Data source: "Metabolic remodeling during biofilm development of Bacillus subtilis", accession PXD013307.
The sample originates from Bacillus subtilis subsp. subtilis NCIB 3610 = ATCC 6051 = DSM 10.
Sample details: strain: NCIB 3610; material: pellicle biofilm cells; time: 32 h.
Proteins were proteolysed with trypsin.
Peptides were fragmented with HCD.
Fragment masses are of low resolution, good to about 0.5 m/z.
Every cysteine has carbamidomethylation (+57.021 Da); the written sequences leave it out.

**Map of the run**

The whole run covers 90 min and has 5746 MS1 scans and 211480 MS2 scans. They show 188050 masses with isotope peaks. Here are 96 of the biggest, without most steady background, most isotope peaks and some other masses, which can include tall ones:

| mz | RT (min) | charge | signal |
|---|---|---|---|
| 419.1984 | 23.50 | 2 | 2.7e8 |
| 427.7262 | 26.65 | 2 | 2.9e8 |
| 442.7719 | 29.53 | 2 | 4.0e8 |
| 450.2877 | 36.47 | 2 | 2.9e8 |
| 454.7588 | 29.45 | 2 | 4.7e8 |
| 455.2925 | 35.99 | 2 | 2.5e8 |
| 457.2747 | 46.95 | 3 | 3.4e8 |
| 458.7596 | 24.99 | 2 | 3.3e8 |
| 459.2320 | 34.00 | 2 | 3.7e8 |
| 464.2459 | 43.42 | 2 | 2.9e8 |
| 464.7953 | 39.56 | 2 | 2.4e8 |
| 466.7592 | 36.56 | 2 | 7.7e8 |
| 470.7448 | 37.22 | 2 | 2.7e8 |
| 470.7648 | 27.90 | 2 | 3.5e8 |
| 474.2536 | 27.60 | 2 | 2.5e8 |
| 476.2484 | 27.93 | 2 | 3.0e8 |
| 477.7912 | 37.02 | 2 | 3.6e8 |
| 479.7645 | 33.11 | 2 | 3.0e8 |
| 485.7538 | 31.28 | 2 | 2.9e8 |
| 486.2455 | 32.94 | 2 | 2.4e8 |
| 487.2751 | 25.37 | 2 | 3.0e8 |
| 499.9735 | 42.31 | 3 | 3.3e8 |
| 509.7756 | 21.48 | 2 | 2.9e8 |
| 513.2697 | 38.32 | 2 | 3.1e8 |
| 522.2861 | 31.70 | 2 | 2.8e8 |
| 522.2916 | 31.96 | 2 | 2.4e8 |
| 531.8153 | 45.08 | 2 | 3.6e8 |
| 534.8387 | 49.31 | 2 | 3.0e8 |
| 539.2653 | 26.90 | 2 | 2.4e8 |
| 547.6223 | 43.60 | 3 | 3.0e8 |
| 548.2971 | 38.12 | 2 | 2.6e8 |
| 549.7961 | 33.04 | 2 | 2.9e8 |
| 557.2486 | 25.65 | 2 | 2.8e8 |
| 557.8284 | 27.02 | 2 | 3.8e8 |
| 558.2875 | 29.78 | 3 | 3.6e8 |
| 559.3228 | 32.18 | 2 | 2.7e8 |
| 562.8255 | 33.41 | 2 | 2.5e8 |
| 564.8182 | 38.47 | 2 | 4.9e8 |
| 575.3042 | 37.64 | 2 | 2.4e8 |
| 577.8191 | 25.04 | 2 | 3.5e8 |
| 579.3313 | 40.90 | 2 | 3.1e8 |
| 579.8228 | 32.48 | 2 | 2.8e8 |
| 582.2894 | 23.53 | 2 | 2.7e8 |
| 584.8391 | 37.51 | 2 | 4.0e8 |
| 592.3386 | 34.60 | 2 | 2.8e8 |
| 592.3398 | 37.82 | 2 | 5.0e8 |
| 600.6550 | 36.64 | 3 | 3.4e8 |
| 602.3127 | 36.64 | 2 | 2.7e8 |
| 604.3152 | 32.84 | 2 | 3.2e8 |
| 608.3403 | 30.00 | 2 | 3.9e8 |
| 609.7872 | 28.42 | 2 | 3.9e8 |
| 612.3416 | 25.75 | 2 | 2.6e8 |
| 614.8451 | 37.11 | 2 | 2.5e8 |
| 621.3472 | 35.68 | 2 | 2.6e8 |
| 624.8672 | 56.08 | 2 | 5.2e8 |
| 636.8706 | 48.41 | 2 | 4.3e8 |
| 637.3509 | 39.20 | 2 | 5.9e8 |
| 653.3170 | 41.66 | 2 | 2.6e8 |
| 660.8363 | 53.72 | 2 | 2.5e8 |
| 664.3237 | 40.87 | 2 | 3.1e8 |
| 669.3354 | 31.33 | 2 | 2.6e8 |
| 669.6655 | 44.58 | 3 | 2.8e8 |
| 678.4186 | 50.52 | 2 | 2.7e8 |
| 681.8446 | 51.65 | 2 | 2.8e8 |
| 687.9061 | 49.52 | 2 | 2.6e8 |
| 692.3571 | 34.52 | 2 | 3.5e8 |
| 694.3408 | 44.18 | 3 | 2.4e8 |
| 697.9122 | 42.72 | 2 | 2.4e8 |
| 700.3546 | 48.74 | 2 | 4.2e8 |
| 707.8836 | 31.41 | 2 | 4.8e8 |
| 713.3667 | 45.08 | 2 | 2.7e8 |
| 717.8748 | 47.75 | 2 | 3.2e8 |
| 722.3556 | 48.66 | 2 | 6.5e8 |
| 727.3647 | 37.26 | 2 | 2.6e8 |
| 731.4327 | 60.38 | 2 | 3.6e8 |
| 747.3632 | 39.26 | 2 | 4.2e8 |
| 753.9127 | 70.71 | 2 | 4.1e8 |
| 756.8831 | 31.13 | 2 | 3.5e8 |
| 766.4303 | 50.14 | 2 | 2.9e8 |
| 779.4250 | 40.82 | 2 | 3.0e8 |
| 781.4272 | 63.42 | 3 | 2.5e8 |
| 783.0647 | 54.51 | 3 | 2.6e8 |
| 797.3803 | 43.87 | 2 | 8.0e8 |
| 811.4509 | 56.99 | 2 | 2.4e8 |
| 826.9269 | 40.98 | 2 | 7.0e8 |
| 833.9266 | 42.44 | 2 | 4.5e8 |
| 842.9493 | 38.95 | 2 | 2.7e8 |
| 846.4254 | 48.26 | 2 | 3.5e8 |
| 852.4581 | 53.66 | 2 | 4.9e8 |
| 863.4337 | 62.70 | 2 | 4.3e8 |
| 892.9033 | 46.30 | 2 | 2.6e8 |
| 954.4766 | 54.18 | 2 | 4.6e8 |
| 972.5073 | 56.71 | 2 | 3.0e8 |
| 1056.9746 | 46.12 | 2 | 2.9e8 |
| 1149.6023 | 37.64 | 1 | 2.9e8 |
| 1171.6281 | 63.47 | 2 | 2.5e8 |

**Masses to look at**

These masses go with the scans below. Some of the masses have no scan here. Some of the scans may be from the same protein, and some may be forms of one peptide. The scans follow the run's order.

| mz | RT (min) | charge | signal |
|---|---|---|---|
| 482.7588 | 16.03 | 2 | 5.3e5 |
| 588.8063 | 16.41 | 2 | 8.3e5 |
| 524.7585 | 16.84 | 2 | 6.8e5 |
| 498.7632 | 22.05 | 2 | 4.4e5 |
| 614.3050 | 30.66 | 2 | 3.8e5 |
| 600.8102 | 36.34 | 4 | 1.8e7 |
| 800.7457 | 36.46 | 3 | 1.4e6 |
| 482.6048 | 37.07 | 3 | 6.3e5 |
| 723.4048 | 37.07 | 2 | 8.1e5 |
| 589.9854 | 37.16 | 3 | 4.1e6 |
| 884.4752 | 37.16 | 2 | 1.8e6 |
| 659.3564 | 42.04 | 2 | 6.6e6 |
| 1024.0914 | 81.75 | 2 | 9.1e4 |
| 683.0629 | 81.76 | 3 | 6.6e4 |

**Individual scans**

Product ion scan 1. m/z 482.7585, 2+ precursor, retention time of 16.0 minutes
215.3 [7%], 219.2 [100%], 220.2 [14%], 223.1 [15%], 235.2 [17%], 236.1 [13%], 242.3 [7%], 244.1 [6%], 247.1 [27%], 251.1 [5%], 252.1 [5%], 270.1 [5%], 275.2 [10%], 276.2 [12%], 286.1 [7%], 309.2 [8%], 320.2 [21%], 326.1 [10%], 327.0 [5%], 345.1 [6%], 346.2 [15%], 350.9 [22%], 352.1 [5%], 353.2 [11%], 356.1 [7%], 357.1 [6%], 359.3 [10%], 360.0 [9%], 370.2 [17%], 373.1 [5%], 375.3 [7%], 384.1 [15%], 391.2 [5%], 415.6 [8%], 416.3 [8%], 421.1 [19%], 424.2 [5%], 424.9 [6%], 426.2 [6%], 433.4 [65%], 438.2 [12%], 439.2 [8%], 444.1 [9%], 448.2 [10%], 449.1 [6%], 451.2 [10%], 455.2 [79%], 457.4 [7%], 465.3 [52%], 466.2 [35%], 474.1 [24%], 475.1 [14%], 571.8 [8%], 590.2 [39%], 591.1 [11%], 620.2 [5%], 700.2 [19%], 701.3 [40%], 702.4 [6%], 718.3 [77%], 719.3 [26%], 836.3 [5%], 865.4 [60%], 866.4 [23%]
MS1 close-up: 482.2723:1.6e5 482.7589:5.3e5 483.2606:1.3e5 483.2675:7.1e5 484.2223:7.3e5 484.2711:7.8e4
Assignment: VFQDEAKK
Probability: 0.99
Source protein: Uncharacterized HTH-type transcriptional regulator YqaE (yqaE, P45902)
Identified fragments:
a2 219.2
b2 247.1
y2 275.2
y3 346.2
y7^2+ 433.4
y5 590.2
y5 13C 591.1
y6-NH3 701.3
y6-NH3 13C 702.4
y6 718.3
y6 13C 719.3
y7 865.4
y7 13C 866.4

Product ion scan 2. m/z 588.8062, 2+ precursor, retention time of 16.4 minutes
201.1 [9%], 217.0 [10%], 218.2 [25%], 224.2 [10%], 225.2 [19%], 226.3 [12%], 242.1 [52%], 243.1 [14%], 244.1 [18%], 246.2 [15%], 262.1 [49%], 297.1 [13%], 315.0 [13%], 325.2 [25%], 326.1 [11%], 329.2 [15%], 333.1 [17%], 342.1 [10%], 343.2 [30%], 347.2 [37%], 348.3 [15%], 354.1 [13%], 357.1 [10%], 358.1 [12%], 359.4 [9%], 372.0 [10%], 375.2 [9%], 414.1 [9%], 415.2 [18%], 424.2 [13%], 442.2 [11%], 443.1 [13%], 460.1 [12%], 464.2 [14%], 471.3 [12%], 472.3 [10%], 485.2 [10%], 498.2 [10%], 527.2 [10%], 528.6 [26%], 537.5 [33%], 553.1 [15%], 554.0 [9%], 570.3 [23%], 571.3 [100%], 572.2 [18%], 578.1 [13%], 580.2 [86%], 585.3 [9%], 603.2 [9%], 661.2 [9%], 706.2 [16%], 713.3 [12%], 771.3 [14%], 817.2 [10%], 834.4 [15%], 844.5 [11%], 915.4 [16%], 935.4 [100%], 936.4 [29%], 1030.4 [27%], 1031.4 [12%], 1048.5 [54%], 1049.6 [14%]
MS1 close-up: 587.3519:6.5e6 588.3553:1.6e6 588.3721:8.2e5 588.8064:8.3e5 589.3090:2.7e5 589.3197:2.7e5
Assignment: KLTQQNMADK
Probability: 0.99
Source protein: Uncharacterized HTH-type transcriptional regulator YqaE (yqaE, P45902)
Identified fragments:
b2-H2O 224.2
b2 242.1
y2-H2O 244.1
y2 262.1
b3-H2O 325.2
y3 333.1
b3 343.2
y4 464.2
b4 471.3
y5 578.1
p-H2O^2+ 580.2
y6 706.2
b6 713.3
y7 834.4
b7 844.5
b8 915.4
y8 935.4
y8 13C 936.4
b9 1030.4
b9 13C 1031.4
y9 1048.5
y9 13C 1049.6

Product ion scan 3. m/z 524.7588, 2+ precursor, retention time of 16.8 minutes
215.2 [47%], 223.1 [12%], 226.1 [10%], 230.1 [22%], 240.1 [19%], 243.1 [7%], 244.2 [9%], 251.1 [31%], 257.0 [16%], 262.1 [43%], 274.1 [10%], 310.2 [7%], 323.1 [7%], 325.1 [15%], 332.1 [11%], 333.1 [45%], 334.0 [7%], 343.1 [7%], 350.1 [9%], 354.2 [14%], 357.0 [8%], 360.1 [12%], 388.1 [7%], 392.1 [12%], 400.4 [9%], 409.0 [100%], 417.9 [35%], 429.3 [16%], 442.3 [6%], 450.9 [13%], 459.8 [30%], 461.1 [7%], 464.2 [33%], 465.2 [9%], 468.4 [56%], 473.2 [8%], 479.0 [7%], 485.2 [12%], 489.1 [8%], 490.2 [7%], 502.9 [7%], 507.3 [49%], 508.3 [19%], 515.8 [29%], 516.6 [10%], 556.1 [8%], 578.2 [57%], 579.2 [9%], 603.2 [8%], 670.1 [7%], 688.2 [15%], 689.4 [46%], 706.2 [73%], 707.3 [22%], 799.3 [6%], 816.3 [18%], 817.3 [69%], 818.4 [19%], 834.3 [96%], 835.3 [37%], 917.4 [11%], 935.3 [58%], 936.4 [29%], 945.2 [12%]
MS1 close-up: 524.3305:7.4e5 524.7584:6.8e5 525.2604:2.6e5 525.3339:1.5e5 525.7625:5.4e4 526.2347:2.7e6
Against scan 2, this peptide measures about 128.09 Da lighter. Recurring here: that scan's y2, y3, y4, y5, y6, y7 and y8. Shifted by that mass: scan 2's b3 to 215.2 (b2 here), b4 to 343.1 (b3 here).
Assignment: LTQQNMADK
Probability: 0.99
Source protein: Uncharacterized HTH-type transcriptional regulator YqaE (yqaE, P45902)
Identified fragments:
b2 215.2
y2 262.1
b3-H2O 325.1
y3 333.1
b3 343.1
y7^2+ 417.9
y4 464.2
y4 13C 465.2
y8^2+ 468.4
p-H2O^2+ 515.8
y5 578.2
y5 13C 579.2
y6-H2O or a6 688.2
y6 706.2
y6 13C 707.3
y7-H2O 816.3
y7 834.3
y7 13C 835.3
y8-H2O 917.4
y8 935.3
y8 13C 936.4

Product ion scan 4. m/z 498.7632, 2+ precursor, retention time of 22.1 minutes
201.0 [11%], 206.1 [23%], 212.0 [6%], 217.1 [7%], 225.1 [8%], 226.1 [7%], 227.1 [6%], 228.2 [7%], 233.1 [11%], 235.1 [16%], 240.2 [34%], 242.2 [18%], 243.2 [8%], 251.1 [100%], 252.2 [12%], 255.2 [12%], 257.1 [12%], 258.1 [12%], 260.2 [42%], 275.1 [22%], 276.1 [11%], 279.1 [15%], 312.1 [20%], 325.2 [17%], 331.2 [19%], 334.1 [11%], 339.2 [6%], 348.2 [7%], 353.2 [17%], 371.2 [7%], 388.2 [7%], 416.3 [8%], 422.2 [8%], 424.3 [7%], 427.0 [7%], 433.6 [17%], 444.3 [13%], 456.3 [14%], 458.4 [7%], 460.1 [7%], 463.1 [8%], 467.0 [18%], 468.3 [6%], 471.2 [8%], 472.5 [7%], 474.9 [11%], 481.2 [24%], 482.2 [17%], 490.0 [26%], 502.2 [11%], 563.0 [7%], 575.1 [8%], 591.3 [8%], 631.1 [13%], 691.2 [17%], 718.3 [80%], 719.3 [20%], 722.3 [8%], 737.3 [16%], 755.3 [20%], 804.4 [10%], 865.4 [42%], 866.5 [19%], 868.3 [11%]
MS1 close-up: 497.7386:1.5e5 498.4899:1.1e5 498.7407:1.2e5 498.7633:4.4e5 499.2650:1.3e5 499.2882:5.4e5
Assignment: MFSENLKK
Probability: 0.99
Source protein: Uncharacterized HTH-type transcriptional regulator YqaE (yqaE, P45902)
Identified fragments:
a2 251.1
y2-H2O 257.1
y2-NH3 258.1
y2 275.1
b2 279.1
b3-H2O 348.2
y3-NH3 371.2
y3 388.2
y4 502.2
y5 631.1
y6 718.3
y6 13C 719.3
b6 722.3
y7 865.4
y7 13C 866.5

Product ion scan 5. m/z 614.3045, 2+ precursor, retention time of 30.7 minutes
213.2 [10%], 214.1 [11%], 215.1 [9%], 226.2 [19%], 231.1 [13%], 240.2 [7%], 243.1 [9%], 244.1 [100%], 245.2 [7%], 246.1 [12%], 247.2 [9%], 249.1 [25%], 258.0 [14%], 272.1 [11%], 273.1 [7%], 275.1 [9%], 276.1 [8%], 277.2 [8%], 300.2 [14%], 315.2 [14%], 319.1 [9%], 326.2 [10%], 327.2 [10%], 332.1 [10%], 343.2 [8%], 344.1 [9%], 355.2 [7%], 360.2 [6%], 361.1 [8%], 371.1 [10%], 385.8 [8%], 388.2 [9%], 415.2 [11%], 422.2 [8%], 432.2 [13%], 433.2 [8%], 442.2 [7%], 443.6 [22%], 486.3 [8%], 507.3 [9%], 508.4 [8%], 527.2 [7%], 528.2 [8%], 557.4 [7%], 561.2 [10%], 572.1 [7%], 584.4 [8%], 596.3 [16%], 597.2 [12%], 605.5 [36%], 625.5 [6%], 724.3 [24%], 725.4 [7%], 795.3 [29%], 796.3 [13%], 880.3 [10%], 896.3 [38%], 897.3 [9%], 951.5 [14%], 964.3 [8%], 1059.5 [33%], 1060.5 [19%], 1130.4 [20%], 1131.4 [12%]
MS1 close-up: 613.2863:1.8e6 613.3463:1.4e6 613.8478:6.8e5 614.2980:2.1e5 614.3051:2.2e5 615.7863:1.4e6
Assignment: PAYTAYELGSR
Probability: 0.99
Source protein: Uncharacterized HTH-type transcriptional regulator YqaE (yqaE, P45902)
Identified fragments:
y2-H2O 244.1
y3 319.1
b3 332.1
b4-H2O or y4-NH3 415.2
y4 432.2
b5-H2O 486.3
y5 561.2
p-H2O^2+ 605.5
y6 724.3
y6 13C 725.4
y7 795.3
y8 896.3
y8 13C 897.3
y9 1059.5
y9 13C 1060.5
y10 1130.4
y10 13C 1131.4

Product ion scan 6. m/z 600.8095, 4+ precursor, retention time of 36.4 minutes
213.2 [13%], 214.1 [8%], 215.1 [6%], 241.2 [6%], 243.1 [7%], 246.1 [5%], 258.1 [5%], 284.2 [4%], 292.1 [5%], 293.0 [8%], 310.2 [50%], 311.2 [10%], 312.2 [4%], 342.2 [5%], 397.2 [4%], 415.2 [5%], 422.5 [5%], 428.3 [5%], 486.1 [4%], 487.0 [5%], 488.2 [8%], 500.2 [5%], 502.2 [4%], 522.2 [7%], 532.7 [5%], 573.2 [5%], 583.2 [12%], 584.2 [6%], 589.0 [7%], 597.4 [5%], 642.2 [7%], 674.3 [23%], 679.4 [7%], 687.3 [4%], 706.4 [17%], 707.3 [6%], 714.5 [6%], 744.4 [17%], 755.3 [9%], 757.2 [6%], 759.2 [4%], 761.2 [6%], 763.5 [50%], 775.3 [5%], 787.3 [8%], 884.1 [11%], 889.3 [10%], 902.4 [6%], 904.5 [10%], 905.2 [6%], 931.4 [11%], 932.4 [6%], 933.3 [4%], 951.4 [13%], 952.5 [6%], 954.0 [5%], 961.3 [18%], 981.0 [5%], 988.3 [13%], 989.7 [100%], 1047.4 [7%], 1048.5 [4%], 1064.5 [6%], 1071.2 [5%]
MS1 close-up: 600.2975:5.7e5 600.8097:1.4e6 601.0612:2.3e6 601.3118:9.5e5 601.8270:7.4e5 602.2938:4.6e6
Assignment: LGITRPAYTAYELGSREPDYK
Probability: 0.98
Source protein: Uncharacterized HTH-type transcriptional regulator YqaE (yqaE, P45902)
Identified fragments:
y3^2+ 213.2
b3 284.2
y2-H2O 292.1
y2 310.2
y4 522.2
y10^2+ 597.4
y18^3+ 706.4
y12^2+ 714.5
y19^3+ 744.4
y20^3+ 763.5
b17-H2O^2+ or b17-NH3^2+ 931.4
y8 951.4
y8 13C 952.5
b18^2+ 988.3
y9 1064.5

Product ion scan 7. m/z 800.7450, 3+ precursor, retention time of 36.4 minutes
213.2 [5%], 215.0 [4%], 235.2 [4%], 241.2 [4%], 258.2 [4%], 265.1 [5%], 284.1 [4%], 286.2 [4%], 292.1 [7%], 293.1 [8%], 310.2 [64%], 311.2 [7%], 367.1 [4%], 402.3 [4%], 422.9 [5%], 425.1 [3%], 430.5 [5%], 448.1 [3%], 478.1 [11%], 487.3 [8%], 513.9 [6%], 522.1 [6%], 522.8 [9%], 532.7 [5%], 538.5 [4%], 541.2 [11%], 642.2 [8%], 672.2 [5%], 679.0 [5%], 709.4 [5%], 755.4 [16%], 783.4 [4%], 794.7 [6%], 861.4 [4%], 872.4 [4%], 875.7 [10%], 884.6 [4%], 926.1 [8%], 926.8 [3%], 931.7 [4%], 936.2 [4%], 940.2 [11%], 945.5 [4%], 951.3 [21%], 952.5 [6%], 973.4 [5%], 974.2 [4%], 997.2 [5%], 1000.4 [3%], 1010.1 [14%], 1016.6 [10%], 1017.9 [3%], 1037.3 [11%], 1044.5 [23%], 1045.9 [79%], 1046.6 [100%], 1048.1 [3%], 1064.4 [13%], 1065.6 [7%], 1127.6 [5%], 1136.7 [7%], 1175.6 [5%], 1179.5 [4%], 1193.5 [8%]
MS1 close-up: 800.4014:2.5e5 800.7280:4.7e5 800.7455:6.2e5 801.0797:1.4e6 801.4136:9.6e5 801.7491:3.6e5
The same neutral mass as scan 6, at another charge and at about the same time. Recurring here: scan 6's b3, y2, y4, y8 and y9.
Assignment: LGITRPAYTAYELGSREPDYK
Probability: 0.99
Source protein: Uncharacterized HTH-type transcriptional regulator YqaE (yqaE, P45902)
Identified fragments:
b3 284.1
y2-H2O 292.1
y2-NH3 293.1
y2 310.2
b4-H2O 367.1
y3 425.1
b9^2+ 487.3
y4 522.1
b10^2+ 522.8
y9^2+ 532.7
b5 541.2
b7 709.4
b8 872.4
b16^2+ 875.7
b17^2+ 940.2
a9 945.5
y8 951.3
y8 13C 952.5
b9 973.4
b9 13C 974.2
b19-H2O^2+ or b19-NH3^2+ 1037.3
b10 1044.5
b19^2+ 1045.9
y9 1064.4
y9 13C 1065.6
b20^2+ 1127.6
y10 1193.5

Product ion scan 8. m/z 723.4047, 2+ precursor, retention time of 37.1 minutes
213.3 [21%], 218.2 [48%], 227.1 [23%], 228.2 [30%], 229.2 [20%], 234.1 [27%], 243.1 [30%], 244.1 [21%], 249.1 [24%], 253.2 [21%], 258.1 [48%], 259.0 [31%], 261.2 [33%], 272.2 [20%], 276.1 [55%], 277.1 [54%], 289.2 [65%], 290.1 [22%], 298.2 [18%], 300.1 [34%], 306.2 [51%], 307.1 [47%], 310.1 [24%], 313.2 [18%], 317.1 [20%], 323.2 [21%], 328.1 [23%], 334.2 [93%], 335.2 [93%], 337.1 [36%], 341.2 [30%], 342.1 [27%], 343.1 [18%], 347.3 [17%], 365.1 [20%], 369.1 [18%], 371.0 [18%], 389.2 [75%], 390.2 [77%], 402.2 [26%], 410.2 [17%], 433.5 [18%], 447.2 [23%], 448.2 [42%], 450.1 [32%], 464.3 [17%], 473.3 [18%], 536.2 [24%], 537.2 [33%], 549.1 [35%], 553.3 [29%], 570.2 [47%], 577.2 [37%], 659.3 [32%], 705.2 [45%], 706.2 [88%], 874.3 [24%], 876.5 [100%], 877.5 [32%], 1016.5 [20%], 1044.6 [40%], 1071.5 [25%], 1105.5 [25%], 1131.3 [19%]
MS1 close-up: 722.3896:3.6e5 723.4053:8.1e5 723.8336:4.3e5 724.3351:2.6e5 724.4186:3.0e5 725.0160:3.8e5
Assignment: KVLNDPETFLAAK
Probability: 0.99
Source protein: Uncharacterized HTH-type transcriptional regulator YqaE (yqaE, P45902)
Identified fragments:
y2 218.2
b2 228.2
y3-NH3 272.2
y3 289.2
a3 313.2
b3-H2O 323.2
b6^2+ 334.2
b3 341.2
y7^2+ 390.2
y4 402.2
b5-NH3 553.3
b5 570.2
y12^2+ 659.3
y8 876.5
y8 13C 877.5
b9 1044.6
y10 1105.5

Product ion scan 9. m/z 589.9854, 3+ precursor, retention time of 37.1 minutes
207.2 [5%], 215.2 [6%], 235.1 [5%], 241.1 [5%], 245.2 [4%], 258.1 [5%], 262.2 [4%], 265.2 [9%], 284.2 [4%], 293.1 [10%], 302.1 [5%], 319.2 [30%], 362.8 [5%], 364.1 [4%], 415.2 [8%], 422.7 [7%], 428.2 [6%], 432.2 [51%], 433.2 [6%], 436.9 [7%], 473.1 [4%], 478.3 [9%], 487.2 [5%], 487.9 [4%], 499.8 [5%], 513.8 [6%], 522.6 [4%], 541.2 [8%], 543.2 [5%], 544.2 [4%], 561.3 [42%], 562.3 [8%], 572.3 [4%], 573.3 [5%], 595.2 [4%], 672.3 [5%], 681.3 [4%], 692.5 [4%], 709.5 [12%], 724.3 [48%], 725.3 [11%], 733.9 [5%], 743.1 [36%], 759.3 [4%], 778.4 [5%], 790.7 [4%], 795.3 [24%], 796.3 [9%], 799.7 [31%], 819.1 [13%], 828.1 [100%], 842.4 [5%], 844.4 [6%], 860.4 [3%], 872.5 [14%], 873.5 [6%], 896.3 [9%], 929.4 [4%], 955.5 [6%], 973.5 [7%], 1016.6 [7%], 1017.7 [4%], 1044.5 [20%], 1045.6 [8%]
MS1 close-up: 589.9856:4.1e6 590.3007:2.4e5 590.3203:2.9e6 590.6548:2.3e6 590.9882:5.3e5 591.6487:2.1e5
Compared with scan 5, the neutral mass is about 540.34 Da heavier. The peaks in common include scan 5's y3, y4, y5, y6, y7 and y8. Moved by the same mass: that scan's b3 to 872.5 (b8 here).
Assignment: LGITRPAYTAYELGSR
Probability: 0.99
Source protein: Uncharacterized HTH-type transcriptional regulator YqaE (yqaE, P45902)
Identified fragments:
y2 262.2
b3 284.2
y3-NH3 302.1
y3 319.2
y4-NH3 415.2
y4 432.2
y4 13C 433.2
b9-H2O^2+ 478.3
b9^2+ 487.2
b5 541.2
y5 561.3
y5 13C 562.3
b7 709.5
y6 724.3
y13^2+ 743.1
y7 795.3
y7 13C 796.3
y14^2+ 799.7
y15-H2O^2+ 819.1
y15^2+ 828.1
b8 872.5
b8 13C 873.5
y8 896.3
b9-H2O 955.5
b9 973.5
b10 1044.5
b10 13C 1045.6

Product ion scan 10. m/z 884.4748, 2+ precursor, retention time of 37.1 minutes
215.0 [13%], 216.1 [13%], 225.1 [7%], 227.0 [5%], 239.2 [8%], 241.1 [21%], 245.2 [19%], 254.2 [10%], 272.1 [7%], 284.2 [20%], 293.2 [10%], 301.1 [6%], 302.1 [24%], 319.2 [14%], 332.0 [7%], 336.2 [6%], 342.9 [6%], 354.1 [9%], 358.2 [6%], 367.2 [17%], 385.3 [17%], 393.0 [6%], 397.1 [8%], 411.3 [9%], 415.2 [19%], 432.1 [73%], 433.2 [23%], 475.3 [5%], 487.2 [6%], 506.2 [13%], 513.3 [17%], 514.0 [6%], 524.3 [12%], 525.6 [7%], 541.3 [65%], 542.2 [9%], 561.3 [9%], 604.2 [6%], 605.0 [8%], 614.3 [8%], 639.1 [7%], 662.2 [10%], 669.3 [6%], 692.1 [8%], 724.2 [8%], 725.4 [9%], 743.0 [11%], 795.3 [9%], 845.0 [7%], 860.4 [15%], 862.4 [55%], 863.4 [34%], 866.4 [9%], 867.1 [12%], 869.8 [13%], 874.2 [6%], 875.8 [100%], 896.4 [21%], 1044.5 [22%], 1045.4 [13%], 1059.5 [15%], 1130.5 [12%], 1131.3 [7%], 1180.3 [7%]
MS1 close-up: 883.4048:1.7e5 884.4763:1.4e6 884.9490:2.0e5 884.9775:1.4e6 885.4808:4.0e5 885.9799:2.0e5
Same neutral mass as scan 9, in a different charge state and at about the same time. Shared peaks include that scan's b5, b10, y3, y4, y5, y7, y8 and y13^2+.
Assignment: LGITRPAYTAYELGSR
Probability: 0.99
Source protein: Uncharacterized HTH-type transcriptional regulator YqaE (yqaE, P45902)
Identified fragments:
y2-NH3 245.2
b3 284.2
y3-H2O 301.1
y3-NH3 302.1
y3 319.2
b4-H2O 367.2
b4 385.3
y4-NH3 415.2
y4 432.1
y4 13C 433.2
a5 513.3
b5-NH3 524.3
b5 541.3
b5 13C 542.2
y5 561.3
y11^2+ 614.3
b13^2+ 725.4
y13^2+ 743.0
y7 795.3
p-H2O^2+ 875.8
y8 896.4
b10 1044.5
b10 13C 1045.4
y9 1059.5
y10 1130.5
y10 13C 1131.3

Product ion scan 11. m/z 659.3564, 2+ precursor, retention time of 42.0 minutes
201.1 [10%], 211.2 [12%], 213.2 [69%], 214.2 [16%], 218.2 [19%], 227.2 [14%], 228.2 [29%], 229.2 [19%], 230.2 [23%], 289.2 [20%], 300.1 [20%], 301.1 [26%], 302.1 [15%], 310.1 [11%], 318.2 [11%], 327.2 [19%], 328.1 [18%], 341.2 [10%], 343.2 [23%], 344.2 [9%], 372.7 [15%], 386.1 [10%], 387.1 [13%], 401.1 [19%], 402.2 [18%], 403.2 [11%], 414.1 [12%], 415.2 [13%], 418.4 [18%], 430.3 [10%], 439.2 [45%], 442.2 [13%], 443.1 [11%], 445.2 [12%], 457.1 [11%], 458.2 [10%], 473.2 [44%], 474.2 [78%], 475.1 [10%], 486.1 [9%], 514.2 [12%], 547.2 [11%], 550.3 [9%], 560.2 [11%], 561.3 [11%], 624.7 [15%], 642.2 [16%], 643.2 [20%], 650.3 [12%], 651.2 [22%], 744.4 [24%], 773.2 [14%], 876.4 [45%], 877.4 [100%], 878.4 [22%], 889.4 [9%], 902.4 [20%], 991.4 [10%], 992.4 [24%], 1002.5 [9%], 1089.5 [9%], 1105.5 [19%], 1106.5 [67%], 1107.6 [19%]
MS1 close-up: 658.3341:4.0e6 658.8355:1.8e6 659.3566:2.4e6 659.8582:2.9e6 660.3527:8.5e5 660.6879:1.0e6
Relative to scan 8, the neutral mass is about 128.10 Da lighter. The peaks in common include that scan's y2, y3, y8 and y10. Shifted by that mass: scan 8's b3 to 213.2 (b2 here), b5 to 442.2 (b4 here).
Assignment: VLNDPETFLAAK
Probability: 0.99
Source protein: Uncharacterized HTH-type transcriptional regulator YqaE (yqaE, P45902)
Identified fragments:
y2-NH3 201.1
b2 213.2
y2 218.2
y3 289.2
b3-NH3 310.1
b3 327.2
a4 414.1
y8^2+ 439.2
b4 442.2
y8 876.4
y10 1105.5

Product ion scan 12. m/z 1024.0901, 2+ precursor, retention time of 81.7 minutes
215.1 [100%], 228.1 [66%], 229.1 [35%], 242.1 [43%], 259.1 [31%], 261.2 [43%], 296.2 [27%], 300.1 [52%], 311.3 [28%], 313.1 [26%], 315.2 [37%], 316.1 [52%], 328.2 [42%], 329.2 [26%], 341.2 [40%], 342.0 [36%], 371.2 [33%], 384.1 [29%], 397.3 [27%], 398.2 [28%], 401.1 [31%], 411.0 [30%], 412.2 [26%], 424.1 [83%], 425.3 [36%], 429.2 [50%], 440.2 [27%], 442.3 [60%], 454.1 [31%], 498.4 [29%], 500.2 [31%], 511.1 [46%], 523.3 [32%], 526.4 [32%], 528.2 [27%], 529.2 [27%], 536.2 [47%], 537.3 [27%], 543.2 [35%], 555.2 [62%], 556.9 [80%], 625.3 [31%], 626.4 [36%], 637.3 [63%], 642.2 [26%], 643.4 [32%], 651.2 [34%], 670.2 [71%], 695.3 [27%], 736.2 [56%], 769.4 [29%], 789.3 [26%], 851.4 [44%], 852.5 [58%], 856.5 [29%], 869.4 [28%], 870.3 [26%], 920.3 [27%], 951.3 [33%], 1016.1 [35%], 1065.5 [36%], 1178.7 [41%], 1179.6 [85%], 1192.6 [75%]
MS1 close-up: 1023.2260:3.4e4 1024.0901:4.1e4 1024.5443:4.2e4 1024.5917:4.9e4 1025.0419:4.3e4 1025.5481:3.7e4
Assignment: TLINISNILDVSLDYLLK
Probability: 0.99
Source protein: Uncharacterized HTH-type transcriptional regulator YqaE (yqaE, P45902)
Identified fragments:
b2 215.1
a3 300.1
b3 328.2
b4 442.3
y5 651.2
y7 851.4
b8-NH3 852.5
b8 869.4
y9 1065.5
y10 1178.7

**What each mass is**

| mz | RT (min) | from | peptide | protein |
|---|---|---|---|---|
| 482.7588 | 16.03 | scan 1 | VFQDEAKK | yqaE |
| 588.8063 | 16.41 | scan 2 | KLTQQNMADK | yqaE |
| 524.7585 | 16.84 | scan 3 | LTQQNMADK | yqaE |
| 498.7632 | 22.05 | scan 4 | MFSENLKK | yqaE |
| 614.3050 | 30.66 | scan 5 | PAYTAYELGSR | yqaE |
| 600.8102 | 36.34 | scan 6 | LGITRPAYTAYELGSREPDYK | yqaE |
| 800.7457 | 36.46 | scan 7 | LGITRPAYTAYELGSREPDYK | yqaE |
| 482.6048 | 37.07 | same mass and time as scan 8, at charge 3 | KVLNDPETFLAAK | yqaE |
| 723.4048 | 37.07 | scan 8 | KVLNDPETFLAAK | yqaE |
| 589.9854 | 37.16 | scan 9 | LGITRPAYTAYELGSR | yqaE |
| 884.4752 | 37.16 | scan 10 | LGITRPAYTAYELGSR | yqaE |
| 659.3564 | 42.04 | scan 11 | VLNDPETFLAAK | yqaE |
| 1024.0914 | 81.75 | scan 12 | TLINISNILDVSLDYLLK | yqaE |
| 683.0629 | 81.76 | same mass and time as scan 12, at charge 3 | TLINISNILDVSLDYLLK | yqaE |

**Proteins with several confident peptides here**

- Scans 1, 2, 3, 4, 5, 6, 7, 8, 9, 10, 11 and 12: 10 peptides of Uncharacterized HTH-type transcriptional regulator YqaE (yqaE, P45902). These scans cover residues 1-8, 14-62 and 69-88 of its 116 residues.